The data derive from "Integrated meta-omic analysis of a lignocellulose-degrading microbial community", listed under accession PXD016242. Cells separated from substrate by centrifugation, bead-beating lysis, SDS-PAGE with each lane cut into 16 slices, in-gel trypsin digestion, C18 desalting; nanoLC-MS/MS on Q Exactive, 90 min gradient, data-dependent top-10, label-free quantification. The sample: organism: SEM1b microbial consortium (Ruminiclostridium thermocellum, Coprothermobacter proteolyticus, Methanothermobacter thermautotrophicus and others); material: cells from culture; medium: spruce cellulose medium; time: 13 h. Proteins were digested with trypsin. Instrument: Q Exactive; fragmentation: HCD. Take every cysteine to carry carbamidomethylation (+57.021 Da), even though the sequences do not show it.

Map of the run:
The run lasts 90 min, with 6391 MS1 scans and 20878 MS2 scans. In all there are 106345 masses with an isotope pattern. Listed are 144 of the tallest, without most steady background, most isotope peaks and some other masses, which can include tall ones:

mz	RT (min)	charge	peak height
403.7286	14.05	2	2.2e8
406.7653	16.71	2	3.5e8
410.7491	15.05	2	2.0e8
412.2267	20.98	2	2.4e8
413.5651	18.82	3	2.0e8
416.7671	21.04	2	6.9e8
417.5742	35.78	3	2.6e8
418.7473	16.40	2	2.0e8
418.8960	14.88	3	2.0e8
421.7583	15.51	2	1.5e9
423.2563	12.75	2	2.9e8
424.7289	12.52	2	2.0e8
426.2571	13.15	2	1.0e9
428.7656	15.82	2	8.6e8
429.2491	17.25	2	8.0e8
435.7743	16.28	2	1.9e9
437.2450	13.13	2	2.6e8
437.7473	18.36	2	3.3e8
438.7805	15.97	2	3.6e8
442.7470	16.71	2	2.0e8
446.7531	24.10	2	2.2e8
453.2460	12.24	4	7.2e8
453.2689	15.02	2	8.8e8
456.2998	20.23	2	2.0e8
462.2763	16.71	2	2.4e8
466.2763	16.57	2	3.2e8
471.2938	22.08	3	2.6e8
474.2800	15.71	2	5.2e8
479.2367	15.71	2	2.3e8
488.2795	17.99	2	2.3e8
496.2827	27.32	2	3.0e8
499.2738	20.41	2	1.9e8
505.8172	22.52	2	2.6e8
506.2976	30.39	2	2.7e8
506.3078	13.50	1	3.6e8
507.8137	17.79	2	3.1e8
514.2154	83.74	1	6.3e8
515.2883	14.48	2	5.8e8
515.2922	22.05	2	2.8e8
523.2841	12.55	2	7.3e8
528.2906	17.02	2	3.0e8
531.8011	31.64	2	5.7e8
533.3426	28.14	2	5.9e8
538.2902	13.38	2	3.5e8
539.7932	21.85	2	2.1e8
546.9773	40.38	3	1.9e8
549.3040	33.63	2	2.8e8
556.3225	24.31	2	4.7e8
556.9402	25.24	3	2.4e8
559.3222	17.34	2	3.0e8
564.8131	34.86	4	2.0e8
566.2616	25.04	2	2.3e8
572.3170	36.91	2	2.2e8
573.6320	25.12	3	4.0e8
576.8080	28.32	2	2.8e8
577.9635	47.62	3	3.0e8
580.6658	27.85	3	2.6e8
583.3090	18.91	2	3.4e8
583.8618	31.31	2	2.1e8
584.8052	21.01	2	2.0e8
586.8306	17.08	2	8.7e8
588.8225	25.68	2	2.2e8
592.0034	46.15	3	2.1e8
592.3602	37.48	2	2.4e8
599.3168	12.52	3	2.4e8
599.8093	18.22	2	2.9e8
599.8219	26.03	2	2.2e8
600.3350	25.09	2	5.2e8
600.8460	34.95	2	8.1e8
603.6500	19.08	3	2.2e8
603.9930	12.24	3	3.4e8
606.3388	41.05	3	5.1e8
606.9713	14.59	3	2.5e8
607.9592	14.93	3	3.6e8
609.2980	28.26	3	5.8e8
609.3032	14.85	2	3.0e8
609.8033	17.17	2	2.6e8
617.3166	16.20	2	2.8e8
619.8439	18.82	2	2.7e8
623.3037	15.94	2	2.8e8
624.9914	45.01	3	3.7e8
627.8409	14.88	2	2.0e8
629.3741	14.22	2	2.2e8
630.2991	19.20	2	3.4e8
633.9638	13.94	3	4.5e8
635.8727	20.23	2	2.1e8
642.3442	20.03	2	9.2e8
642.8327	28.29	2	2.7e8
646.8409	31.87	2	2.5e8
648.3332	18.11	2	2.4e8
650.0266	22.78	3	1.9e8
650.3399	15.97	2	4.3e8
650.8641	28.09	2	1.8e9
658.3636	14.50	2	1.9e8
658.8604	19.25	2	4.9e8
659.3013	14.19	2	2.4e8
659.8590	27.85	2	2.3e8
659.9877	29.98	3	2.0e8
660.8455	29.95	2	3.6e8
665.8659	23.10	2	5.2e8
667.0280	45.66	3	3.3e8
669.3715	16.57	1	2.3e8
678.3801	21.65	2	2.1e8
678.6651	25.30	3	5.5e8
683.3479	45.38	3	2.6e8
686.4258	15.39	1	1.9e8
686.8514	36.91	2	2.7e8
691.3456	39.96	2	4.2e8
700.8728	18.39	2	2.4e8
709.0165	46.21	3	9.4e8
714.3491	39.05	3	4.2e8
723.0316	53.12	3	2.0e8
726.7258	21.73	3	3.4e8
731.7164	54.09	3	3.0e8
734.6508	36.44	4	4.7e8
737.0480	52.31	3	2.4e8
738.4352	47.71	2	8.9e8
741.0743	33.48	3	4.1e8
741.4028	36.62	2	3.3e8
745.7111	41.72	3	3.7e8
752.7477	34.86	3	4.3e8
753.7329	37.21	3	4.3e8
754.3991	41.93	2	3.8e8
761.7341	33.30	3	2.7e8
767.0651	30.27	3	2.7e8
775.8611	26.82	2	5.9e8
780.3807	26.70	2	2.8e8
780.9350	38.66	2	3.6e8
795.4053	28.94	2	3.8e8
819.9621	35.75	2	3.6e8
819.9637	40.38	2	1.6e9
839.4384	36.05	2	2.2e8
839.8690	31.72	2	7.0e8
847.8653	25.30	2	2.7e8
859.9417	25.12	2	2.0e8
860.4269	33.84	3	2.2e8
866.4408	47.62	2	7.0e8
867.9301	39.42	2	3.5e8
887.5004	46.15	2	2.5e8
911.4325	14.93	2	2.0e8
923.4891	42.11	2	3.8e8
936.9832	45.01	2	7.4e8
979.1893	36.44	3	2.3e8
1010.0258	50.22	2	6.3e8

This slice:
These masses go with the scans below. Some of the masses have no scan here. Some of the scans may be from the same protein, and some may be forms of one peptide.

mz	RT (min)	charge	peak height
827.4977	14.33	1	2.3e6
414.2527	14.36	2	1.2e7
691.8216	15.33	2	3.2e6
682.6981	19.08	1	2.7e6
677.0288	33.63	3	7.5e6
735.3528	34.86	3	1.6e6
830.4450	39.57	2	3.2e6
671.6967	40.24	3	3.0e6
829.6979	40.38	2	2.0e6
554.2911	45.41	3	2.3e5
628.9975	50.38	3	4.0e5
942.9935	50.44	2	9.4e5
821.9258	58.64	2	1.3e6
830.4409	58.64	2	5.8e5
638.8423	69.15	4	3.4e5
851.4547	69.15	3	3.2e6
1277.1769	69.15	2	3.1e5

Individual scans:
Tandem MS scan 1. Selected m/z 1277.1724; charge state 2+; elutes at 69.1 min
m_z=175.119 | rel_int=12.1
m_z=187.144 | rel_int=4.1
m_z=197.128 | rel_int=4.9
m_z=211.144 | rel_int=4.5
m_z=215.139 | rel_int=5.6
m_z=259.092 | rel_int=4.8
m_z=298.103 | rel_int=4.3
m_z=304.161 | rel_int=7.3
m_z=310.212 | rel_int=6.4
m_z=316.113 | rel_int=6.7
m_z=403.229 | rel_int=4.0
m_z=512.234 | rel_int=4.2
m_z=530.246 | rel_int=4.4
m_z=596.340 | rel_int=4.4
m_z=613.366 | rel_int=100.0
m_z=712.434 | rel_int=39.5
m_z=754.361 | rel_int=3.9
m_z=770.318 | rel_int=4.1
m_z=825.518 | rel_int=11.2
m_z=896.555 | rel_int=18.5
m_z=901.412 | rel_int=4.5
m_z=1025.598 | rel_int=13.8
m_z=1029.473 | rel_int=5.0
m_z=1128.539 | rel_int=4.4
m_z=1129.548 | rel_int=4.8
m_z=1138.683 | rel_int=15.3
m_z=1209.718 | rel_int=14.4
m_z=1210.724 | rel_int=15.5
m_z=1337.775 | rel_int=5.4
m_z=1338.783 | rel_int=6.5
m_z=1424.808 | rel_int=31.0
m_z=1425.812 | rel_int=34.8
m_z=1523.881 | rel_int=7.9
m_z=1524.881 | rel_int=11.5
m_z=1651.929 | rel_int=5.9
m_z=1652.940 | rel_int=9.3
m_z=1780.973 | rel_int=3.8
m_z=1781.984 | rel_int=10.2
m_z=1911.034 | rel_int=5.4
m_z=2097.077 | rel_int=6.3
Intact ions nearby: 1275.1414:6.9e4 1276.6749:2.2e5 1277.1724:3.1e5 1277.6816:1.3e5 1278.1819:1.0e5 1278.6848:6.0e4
Peptide matches: {"ITIEGEEEQVSQALEAIVPLVER with an M+1 precursor": "highly likely, 85%"}
Identified fragments: y(1) = 175.119; a(2) = 187.144; b(2)-H2O = 197.128; internal-PL = 211.144; b(2) = 215.139; internal-EE = 259.092; internal-EGE-H2O = 298.103; y(2) = 304.161; b(3)-H2O = 310.212; internal-EGE = 316.113; y(3) = 403.229; y(5)-NH3 = 596.340; y(5) = 613.366; y(6) = 712.434; b(7)-H2O = 754.361; y(7) = 825.518; y(8) = 896.555; b(8) = 901.412; y(9) = 1025.598; b(9) = 1029.473; b(10) = 1128.539; b(10) M+1 = 1129.548; y(10) = 1138.683; y(11) = 1209.718; y(11) M+1 = 1210.724; y(12) = 1337.775; y(12) M+1 = 1338.783; y(13) = 1424.808; y(13) M+1 = 1425.812; y(14) = 1523.881; y(14) M+1 = 1524.881; y(15) = 1651.929; y(15) M+1 = 1652.940; y(16) = 1780.973; y(16) M+1 = 1781.984

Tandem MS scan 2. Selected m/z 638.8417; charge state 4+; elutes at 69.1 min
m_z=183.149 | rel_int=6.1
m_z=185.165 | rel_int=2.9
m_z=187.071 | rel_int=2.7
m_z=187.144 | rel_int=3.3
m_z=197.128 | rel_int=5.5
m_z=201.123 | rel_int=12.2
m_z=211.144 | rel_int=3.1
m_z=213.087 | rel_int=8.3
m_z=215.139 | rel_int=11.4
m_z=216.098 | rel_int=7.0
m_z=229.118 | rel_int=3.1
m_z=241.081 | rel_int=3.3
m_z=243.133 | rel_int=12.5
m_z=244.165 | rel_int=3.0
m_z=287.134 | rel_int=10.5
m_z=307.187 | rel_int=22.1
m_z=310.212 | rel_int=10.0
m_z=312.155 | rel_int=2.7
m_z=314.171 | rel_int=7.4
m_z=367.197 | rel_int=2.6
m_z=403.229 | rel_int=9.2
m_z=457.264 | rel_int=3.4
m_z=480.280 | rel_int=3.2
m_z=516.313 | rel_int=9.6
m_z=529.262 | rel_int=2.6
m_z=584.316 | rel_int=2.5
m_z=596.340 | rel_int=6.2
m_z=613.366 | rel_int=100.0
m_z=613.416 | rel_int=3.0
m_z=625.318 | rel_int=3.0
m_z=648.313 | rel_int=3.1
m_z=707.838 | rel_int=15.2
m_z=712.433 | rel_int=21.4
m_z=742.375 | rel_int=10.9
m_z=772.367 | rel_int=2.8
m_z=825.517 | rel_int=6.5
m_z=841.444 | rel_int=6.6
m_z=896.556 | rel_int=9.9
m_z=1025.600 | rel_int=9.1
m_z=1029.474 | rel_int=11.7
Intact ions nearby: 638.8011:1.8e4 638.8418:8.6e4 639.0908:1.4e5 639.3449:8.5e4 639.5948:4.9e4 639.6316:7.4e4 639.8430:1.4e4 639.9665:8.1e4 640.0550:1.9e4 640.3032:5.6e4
Peptide matches: {"ITIEGEEEQVSQALEAIVPLVER": "almost certain, 99%"}
Identified fragments: internal-PL-CO = 183.149; internal-EG = 187.071; a(2) = 187.144; b(2)-H2O = 197.128; internal-VE-CO = 201.123; internal-PL = 211.144; b(2) = 215.139; internal-SQ = 216.098; internal-VE = 229.118; internal-IE = 243.133; y(2)-NH3 = 287.134; y(5)++ = 307.187; b(3)-H2O = 310.212; internal-ALE = 314.171; y(3) = 403.229; b(4) = 457.264; y(4) = 516.313; y(5)-NH3 = 596.340; y(5) = 613.366; b(6)-H2O = 625.318; y(6) = 712.433; b(7) = 772.367; y(7) = 825.517; y(8) = 896.556; y(9) = 1025.600; b(9) = 1029.474

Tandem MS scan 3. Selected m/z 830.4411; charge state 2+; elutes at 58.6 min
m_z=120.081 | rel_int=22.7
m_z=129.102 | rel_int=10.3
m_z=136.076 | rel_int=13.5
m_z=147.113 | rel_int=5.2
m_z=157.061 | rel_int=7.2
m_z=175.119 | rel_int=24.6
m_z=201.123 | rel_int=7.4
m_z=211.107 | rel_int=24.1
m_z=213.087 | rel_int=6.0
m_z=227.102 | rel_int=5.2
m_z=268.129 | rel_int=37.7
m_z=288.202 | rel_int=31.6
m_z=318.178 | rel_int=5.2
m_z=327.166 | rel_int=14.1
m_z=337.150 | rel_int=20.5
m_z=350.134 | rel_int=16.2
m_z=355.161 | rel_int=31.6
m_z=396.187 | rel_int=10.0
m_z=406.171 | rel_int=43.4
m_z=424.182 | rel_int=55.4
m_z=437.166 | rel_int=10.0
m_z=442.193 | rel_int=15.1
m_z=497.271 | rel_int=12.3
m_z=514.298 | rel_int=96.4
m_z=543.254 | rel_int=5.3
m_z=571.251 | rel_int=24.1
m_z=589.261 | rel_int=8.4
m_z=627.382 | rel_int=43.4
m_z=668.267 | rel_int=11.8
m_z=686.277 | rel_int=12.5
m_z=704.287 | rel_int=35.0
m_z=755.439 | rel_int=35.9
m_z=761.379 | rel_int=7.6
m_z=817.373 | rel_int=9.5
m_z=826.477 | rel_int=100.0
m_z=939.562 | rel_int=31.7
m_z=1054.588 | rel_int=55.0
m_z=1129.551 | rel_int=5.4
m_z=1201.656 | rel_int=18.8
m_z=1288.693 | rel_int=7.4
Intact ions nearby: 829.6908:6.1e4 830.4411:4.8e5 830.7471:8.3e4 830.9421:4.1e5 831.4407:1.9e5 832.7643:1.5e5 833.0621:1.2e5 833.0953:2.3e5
Peptide matches: {"LNGSSFDIAQLPELR": "almost certain, 98%"}
Identified fragments: imm F = 120.081; y(1) = 175.119; b(2)-NH3 = 211.107; internal-PE = 227.102; b(3)-NH3 = 268.129; y(2) = 288.202; internal-SFD = 350.134; b(4)-NH3 = 355.161; internal-SSFD = 437.166; b(5)-NH3 = 442.193; y(4)-NH3 = 497.271; y(4) = 514.298; b(6)-NH3 = 589.261; y(5) = 627.382; b(7)-NH3 = 704.287; y(6) = 755.439; b(8)-NH3 = 817.373; y(7) = 826.477; y(8) = 939.562; y(9) = 1054.588; b(11)-NH3 = 1129.551; y(10) = 1201.656; y(11) = 1288.693

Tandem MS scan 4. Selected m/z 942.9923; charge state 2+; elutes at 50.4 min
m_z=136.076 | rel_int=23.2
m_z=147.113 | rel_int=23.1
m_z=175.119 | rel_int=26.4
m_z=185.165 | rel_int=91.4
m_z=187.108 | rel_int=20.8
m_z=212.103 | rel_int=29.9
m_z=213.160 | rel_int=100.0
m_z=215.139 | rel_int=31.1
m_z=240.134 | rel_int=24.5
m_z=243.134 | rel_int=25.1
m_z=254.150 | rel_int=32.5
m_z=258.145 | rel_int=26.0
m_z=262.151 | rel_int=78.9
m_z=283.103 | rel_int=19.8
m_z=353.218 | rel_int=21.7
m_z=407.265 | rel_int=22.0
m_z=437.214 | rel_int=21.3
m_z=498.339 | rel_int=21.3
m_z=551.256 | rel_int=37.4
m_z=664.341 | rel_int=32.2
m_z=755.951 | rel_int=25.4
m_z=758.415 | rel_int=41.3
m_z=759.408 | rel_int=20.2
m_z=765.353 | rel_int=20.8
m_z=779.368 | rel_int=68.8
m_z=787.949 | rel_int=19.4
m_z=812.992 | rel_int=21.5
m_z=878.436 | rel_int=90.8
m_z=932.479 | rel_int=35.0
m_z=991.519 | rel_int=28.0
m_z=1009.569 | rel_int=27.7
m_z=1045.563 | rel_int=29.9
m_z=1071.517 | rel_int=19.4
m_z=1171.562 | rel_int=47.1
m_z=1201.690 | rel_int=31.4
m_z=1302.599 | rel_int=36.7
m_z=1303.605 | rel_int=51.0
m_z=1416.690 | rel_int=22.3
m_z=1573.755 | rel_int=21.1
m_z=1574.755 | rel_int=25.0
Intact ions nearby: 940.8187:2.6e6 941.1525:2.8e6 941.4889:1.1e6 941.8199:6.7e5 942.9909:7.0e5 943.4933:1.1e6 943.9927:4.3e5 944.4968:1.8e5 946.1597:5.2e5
Peptide matches: {"LVVGTLMTNSGFEEFLK": "highly likely, 90%"}
Identified fragments: y(1) = 147.113; a(2) = 185.165; b(2) = 213.160; internal-VGT-H2O = 240.134; internal-VGT = 258.145; y(3) = 407.265; y(10) = 1171.562; y(11) = 1302.599; y(11) M+1 = 1303.605; y(14) = 1573.755; y(14) M+1 = 1574.755

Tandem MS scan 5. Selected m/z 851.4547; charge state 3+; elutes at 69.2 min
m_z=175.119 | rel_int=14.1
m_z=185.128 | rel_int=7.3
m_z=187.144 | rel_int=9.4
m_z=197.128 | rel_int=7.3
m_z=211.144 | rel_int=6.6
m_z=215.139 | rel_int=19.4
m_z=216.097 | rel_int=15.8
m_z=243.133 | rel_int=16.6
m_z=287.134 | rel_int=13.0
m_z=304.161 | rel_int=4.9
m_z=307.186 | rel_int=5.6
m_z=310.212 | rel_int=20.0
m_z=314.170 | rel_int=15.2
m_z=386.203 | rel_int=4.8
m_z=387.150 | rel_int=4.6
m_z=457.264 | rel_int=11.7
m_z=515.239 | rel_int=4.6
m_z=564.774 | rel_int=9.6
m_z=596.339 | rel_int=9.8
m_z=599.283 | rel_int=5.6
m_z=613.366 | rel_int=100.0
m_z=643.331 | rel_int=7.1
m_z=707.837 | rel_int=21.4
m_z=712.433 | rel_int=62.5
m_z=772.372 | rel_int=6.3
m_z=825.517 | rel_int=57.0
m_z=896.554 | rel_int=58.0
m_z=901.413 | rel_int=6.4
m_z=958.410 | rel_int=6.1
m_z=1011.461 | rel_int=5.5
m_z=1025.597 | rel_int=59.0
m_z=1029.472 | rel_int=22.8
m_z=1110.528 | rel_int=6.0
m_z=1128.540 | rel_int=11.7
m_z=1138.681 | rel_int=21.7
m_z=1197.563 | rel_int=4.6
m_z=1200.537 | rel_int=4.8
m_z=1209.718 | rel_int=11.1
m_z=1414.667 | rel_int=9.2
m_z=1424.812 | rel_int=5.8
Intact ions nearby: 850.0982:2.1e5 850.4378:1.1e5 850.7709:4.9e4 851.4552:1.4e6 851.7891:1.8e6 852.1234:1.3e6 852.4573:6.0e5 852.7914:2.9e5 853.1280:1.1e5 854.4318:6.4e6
The same neutral mass as scan 2, at another charge and at about the same time. Shared peaks include that scan's b(7), b(9), y(5), y(5)++, y(6), y(7), y(8) and y(9).
Peptide matches: {"ITIEGEEEQVSQALEAIVPLVER": "almost certain, 99%"}
Identified fragments: y(1) = 175.119; internal-AL = 185.128; a(2) = 187.144; b(2)-H2O = 197.128; internal-PL = 211.144; b(2) = 215.139; internal-SQ = 216.097; internal-IE = 243.133; y(2)-NH3 = 287.134; y(2) = 304.161; y(5)++ = 307.186; b(3)-H2O = 310.212; internal-ALE = 314.170; y(3)-NH3 = 386.203; internal-EEQ = 387.150; b(4) = 457.264; y(5)-NH3 = 596.339; y(5) = 613.366; b(6) = 643.331; y(6) = 712.433; b(7) = 772.372; y(7) = 825.517; y(8) = 896.554; b(8) = 901.413; b(9)-H2O = 1011.461; y(9) = 1025.597; b(9) = 1029.472; b(10)-H2O = 1110.528; b(10) = 1128.540; y(10) = 1138.681; b(11)-H2O = 1197.563; y(11) = 1209.718; b(13) = 1414.667; y(13) = 1424.812

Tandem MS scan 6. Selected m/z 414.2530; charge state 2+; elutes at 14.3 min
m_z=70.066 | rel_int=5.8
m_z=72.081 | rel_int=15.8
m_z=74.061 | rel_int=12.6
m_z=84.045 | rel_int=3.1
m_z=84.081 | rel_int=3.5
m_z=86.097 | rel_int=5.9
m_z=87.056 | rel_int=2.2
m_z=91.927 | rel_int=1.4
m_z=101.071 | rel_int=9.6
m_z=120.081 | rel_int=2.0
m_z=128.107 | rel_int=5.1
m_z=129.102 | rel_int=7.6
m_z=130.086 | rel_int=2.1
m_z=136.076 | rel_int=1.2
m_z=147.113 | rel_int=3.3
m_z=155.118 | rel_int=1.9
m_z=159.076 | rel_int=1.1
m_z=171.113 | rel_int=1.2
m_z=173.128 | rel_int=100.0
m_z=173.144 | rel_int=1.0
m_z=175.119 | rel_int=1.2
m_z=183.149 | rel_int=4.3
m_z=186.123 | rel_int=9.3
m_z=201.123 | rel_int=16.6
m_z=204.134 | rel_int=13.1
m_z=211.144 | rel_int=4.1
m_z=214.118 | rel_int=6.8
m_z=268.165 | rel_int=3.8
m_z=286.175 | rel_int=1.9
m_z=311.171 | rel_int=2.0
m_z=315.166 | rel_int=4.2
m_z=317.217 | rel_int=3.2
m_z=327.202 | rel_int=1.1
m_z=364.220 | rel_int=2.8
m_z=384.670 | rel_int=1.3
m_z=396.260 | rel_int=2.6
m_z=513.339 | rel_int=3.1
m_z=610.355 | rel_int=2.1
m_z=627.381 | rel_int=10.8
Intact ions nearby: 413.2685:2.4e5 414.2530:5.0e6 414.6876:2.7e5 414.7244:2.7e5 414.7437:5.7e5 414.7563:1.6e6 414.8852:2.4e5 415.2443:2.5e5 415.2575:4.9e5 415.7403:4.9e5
Peptide matches: {"TVNVPLGK": "almost certain, 99%"}
Identified fragments: imm P = 70.066; imm V = 72.081; a(1) = 74.061; imm K-NH3 = 84.081; imm L/I = 86.097; imm N = 87.056; y(1)-H2O = 129.102; y(1)-NH3 = 130.086; y(1) = 147.113; internal-LG = 171.113; a(2) = 173.128; internal-PL-CO = 183.149; y(2)-H2O = 186.123; b(2) = 201.123; y(2) = 204.134; internal-PL = 211.144; internal-VN = 214.118; internal-PLG = 268.165; internal-NVP = 311.171; b(3) = 315.166; y(3) = 317.217; y(4)-H2O = 396.260; y(5) = 513.339; y(6)-NH3 = 610.355; y(6) = 627.381

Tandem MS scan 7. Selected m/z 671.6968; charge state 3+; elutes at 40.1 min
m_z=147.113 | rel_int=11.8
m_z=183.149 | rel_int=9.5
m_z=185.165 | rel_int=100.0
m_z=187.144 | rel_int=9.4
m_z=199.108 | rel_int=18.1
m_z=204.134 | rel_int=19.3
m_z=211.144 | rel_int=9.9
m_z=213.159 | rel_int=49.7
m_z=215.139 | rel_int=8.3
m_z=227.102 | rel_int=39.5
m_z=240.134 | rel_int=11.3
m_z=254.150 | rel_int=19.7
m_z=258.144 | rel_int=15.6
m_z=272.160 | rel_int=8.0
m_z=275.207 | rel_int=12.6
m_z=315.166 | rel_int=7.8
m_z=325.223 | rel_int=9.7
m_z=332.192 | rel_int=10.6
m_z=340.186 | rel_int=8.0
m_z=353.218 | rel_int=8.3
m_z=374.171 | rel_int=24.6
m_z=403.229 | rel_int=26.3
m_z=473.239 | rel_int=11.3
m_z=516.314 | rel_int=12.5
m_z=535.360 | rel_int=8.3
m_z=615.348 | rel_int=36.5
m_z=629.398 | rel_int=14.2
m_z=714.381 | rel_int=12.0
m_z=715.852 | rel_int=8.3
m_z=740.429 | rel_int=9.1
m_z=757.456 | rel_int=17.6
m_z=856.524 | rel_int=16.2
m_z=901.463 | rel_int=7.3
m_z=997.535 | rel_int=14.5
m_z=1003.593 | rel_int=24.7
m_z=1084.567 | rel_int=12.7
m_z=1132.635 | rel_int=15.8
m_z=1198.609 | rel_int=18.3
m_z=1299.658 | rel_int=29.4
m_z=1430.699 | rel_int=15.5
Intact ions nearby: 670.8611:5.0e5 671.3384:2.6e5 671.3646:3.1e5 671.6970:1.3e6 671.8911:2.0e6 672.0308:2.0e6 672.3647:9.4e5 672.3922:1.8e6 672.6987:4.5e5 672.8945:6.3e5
Relative to scan 4, the neutral mass is about 128.10 Da heavier. Shared peaks include scan 4's b(2) and y(1). Moved by the same mass: scan 4's y(3) to 535.360 (y(4) here), y(10) to 1299.658 (y(11) here), y(11) to 1430.699 (y(12) here).
Peptide matches: {"LVVGTLMTNSGFEEFLKK": "almost certain, 99%"}
Identified fragments: y(1) = 147.113; a(2) = 185.165; b(2) = 213.159; internal-VGT-H2O = 240.134; internal-GTL-H2O = 254.150; internal-VGT = 258.144; internal-GTL = 272.160; y(2) = 275.207; y(4) = 535.360; y(12)++ = 715.852; y(8) = 997.535; y(9) = 1084.567; y(10) = 1198.609; y(11) = 1299.658; y(12) = 1430.699

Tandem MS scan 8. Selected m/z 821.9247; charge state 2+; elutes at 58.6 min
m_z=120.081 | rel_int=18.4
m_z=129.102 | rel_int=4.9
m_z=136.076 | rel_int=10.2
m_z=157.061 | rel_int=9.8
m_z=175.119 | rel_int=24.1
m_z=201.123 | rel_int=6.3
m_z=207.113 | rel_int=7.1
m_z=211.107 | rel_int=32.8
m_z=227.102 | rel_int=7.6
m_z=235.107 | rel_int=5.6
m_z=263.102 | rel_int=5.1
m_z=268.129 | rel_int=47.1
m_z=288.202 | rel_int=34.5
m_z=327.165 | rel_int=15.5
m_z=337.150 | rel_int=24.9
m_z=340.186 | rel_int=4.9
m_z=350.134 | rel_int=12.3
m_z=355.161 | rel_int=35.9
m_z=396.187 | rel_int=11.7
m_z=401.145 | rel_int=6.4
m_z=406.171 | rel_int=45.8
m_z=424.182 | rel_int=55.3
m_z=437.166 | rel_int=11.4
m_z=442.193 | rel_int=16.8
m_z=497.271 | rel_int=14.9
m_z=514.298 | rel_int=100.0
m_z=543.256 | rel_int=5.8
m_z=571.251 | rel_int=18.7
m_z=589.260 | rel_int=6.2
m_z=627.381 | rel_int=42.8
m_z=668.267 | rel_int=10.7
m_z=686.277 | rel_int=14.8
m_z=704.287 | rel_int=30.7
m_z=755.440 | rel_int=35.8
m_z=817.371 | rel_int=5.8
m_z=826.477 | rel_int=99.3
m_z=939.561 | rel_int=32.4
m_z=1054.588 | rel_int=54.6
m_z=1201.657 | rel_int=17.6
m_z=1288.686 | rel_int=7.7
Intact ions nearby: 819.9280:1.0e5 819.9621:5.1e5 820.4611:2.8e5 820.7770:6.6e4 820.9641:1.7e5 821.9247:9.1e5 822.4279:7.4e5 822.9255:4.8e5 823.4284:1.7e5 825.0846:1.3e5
Against scan 3, this peptide measures about 17.03 Da lighter. Recurring here: scan 3's y(4), y(5), y(6), y(7), y(8), y(9), y(10) and y(11).
Peptide matches: {"LN[Ammonia-loss]GSSFDIAQLPELR": "more likely than not, 75%"}
Identified fragments: imm F = 120.081; y(1) = 175.119; internal-SF-CO = 207.113; b(2) = 211.107; internal-PE = 227.102; internal-SF = 235.107; internal-FD = 263.102; b(3) = 268.129; y(2) = 288.202; a(4) = 327.165; b(4)-H2O = 337.150; internal-LPE = 340.186; internal-SFD = 350.134; b(4) = 355.161; b(5)-H2O = 424.182; internal-SSFD = 437.166; b(5) = 442.193; y(4)-NH3 = 497.271; y(4) = 514.298; b(6)-H2O = 571.251; b(6) = 589.260; y(5) = 627.381; b(7)-H2O = 686.277; b(7) = 704.287; y(6) = 755.440; b(8) = 817.371; y(7) = 826.477; y(8) = 939.561; y(9) = 1054.588; y(10) = 1201.657; y(11) = 1288.686

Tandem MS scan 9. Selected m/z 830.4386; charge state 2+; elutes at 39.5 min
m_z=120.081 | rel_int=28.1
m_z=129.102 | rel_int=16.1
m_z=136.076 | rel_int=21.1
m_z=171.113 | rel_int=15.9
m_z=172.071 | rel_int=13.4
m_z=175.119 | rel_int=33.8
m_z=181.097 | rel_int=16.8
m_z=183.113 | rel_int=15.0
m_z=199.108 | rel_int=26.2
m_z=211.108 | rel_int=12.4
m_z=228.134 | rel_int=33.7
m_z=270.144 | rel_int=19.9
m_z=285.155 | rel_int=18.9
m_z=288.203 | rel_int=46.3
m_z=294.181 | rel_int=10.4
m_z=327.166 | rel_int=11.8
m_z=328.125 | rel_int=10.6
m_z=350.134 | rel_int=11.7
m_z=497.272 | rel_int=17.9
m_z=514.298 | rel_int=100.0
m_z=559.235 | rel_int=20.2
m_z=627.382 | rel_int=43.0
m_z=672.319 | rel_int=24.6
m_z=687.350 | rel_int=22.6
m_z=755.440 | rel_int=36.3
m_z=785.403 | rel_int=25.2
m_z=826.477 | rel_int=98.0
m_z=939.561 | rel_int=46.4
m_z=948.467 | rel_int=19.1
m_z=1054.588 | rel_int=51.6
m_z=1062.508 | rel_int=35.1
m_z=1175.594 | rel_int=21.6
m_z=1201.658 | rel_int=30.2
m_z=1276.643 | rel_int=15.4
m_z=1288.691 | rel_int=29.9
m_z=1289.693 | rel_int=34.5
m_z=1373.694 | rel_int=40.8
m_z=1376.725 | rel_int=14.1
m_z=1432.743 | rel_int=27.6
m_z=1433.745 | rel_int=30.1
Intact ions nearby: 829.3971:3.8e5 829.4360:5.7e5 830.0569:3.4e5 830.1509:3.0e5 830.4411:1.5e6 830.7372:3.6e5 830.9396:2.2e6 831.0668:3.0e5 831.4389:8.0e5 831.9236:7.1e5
Same precursor as scan 3, but 19 min earlier. Shared peaks include that scan's y(4), y(5), y(6), y(7), y(8), y(9), y(10) and y(11).
Peptide matches: {"LNGSSFDIAQLPELR": "almost certain, 99%"}
Identified fragments: imm F = 120.081; internal-NG = 172.071; y(1) = 175.119; b(2)-NH3 = 211.108; b(2) = 228.134; b(3) = 285.155; y(2) = 288.203; internal-SFD = 350.134; y(4)-NH3 = 497.272; y(4) = 514.298; y(5) = 627.382; y(6) = 755.440; y(7) = 826.477; y(8) = 939.561; y(9) = 1054.588; y(10) = 1201.658; y(11) = 1288.691; y(11) M+1 = 1289.693; y(13) = 1432.743; y(13) M+1 = 1433.745

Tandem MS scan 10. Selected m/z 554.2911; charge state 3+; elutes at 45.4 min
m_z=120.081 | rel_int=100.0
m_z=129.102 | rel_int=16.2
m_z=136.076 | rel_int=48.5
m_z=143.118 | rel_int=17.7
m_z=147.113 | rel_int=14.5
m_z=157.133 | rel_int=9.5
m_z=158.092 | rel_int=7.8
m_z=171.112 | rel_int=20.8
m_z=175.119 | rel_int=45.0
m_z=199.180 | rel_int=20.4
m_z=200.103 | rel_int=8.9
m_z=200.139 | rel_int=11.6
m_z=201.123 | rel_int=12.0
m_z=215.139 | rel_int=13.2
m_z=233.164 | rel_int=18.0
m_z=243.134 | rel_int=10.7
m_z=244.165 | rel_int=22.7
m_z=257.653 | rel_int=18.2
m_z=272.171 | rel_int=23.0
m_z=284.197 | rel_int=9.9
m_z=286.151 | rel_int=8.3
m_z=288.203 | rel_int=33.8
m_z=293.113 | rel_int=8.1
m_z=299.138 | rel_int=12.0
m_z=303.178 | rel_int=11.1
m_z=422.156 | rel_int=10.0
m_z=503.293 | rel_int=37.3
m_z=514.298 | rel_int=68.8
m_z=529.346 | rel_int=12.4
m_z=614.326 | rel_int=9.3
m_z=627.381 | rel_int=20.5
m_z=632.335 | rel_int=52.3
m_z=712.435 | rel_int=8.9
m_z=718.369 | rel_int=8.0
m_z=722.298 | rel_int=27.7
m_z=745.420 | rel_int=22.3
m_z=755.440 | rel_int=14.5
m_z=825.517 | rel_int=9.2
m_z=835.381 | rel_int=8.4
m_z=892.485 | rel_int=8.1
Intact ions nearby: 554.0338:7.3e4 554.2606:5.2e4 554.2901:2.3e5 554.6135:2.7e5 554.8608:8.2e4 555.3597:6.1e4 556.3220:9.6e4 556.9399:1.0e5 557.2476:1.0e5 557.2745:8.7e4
Relative to scan 3, the neutral mass is about 0.98 Da heavier. The peaks in common include that scan's y(1), y(2), y(4), y(5) and y(6).
Peptide matches: {"LN[Deamidated]GSSFDIAQLPELR": "highly likely, 95%"}
Identified fragments: imm F = 120.081; y(1)-NH3 = 158.092; y(1) = 175.119; internal-AQ = 200.103; a(2) = 201.123; internal-EL-CO = 215.139; internal-EL = 243.134; y(4)++ = 257.653; y(2) = 288.203; y(4) = 514.298; y(5) = 627.381; b(7) = 722.298; y(6) = 755.440; b(8) = 835.381

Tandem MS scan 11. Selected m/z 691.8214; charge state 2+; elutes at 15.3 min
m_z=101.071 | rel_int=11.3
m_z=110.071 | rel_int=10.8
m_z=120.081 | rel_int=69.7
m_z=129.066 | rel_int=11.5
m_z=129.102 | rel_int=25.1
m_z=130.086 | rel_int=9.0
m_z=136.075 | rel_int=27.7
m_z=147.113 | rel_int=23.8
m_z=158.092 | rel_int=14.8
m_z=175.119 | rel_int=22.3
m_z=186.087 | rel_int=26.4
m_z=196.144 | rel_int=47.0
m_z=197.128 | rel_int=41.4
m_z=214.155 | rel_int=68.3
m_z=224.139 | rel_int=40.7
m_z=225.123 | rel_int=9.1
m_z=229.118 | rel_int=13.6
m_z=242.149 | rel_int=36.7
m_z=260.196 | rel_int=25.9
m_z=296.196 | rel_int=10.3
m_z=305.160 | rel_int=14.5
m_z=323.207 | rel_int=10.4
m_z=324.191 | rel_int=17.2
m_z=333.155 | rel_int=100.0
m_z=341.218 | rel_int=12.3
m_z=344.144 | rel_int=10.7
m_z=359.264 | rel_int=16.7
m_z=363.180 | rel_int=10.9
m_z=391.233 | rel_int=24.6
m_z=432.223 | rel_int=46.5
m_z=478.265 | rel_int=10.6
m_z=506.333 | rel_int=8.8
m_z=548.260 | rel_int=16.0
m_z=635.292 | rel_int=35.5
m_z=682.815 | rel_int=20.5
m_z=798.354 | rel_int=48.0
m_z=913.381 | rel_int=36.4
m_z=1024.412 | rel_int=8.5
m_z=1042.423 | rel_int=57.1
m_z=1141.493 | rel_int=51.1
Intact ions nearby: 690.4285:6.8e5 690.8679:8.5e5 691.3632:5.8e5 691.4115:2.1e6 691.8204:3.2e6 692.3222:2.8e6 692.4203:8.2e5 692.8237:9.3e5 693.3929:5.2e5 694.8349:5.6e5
Peptide matches: {"QLVEDYSGQGMR": "almost certain, 99%"}
Identified fragments: a(1) = 101.071; imm Y = 136.075; y(1)-NH3 = 158.092; y(1) = 175.119; internal-GQ = 186.087; a(2) = 214.155; b(2)-H2O = 224.139; b(2)-NH3 = 225.123; internal-VE = 229.118; b(2) = 242.149; b(3)-H2O = 323.207; b(3)-NH3 = 324.191; b(3) = 341.218; internal-VED = 344.144; y(3) = 363.180; y(5) = 548.260; y(6) = 635.292; prec-H2O++ = 682.815; y(7) = 798.354; y(8) = 913.381; y(9)-H2O = 1024.412; y(9) = 1042.423; y(10) = 1141.493

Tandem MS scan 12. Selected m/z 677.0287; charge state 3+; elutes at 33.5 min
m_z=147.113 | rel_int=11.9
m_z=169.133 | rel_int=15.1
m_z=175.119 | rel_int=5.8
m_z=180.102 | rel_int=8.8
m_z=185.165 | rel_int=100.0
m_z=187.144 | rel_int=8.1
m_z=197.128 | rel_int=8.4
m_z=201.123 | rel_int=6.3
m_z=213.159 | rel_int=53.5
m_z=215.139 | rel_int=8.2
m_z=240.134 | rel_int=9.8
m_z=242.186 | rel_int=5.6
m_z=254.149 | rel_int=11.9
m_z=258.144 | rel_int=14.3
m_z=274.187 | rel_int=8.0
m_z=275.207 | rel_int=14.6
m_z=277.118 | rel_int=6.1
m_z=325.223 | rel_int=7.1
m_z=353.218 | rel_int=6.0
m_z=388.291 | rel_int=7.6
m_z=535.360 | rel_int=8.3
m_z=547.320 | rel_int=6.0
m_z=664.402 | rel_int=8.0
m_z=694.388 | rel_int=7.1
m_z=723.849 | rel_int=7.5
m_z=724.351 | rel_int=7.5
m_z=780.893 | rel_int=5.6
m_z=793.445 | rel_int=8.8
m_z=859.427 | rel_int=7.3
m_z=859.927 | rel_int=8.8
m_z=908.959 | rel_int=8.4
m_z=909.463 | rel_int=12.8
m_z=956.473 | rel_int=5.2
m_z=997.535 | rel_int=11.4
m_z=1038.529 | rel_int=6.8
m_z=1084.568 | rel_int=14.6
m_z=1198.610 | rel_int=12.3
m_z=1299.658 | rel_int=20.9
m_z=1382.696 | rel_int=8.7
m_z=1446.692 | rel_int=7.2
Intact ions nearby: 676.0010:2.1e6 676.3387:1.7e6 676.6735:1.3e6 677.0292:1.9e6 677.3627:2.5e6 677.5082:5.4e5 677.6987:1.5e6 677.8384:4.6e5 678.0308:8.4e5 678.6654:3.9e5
Relative to scan 7, this peptide measures about 16.00 Da heavier. The peaks in common include scan 7's b(2), y(1), y(2), y(4), y(8), y(9), y(10) and y(11). Shifted by that mass, divided by the ion's charge: scan 7's y(12) to 1446.692, y(12)++ to 723.849.
Peptide matches: {"LVVGTLM[Oxidation]TNSGFEEFLKK": "almost certain, 99%"}
Identified fragments: y(1) = 147.113; a(2) = 185.165; internal-TL-CO = 187.144; internal-TL-H2O = 197.128; b(2) = 213.159; internal-TL = 215.139; internal-VGT-H2O = 240.134; internal-LK = 242.186; internal-VGT = 258.144; y(2) = 275.207; internal-FE = 277.118; y(3) = 388.291; y(4) = 535.360; y(5) = 664.402; y(12)++ = 723.849; y(12)++ M+1 = 724.351; y(6) = 793.445; y(15)++ = 859.427; y(15)++ M+1 = 859.927; y(16)++ = 908.959; y(16)++ M+1 = 909.463; y(8) = 997.535; y(9) = 1084.568; y(10) = 1198.610; y(11) = 1299.658; y(12)-CH4SO = 1382.696; y(12) = 1446.692

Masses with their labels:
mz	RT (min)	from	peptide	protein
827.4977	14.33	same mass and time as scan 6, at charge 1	TVNVPLGK	glmM
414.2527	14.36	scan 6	TVNVPLGK	glmM
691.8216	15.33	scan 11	QLVEDYSGQGMR	glmM
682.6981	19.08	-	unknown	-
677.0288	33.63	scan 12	LVVGTLM[Oxidation]TNSGFEEFLKK	glmM
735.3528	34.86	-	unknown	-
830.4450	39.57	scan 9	LNGSSFDIAQLPELR	glmM
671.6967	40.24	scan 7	LVVGTLMTNSGFEEFLKK	glmM
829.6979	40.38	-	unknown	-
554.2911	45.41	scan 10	LN[Deamidated]GSSFDIAQLPELR	glmM
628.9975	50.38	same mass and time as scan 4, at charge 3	LVVGTLMTNSGFEEFLK	glmM
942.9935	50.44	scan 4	LVVGTLMTNSGFEEFLK	glmM
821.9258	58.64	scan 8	LN[Ammonia-loss]GSSFDIAQLPELR (uncertain)	glmM, if the peptide is right
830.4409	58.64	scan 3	LNGSSFDIAQLPELR	glmM
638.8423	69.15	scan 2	ITIEGEEEQVSQALEAIVPLVER	glmM
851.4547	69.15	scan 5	ITIEGEEEQVSQALEAIVPLVER	glmM
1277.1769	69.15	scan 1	ITIEGEEEQVSQALEAIVPLVER with an M+1 precursor	glmM

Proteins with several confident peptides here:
- Scans 1, 2, 3, 4, 5, 6, 7, 9, 10, 11 and 12: 6 peptides of Phosphoglucosamine mutase (glmM, B5Y9E8, Coprothermobacter proteolyticus). These scans cover residues 279-296, 373-380, 382-408 and 422-444 of its 448 residues. Scan 8 may belong here too.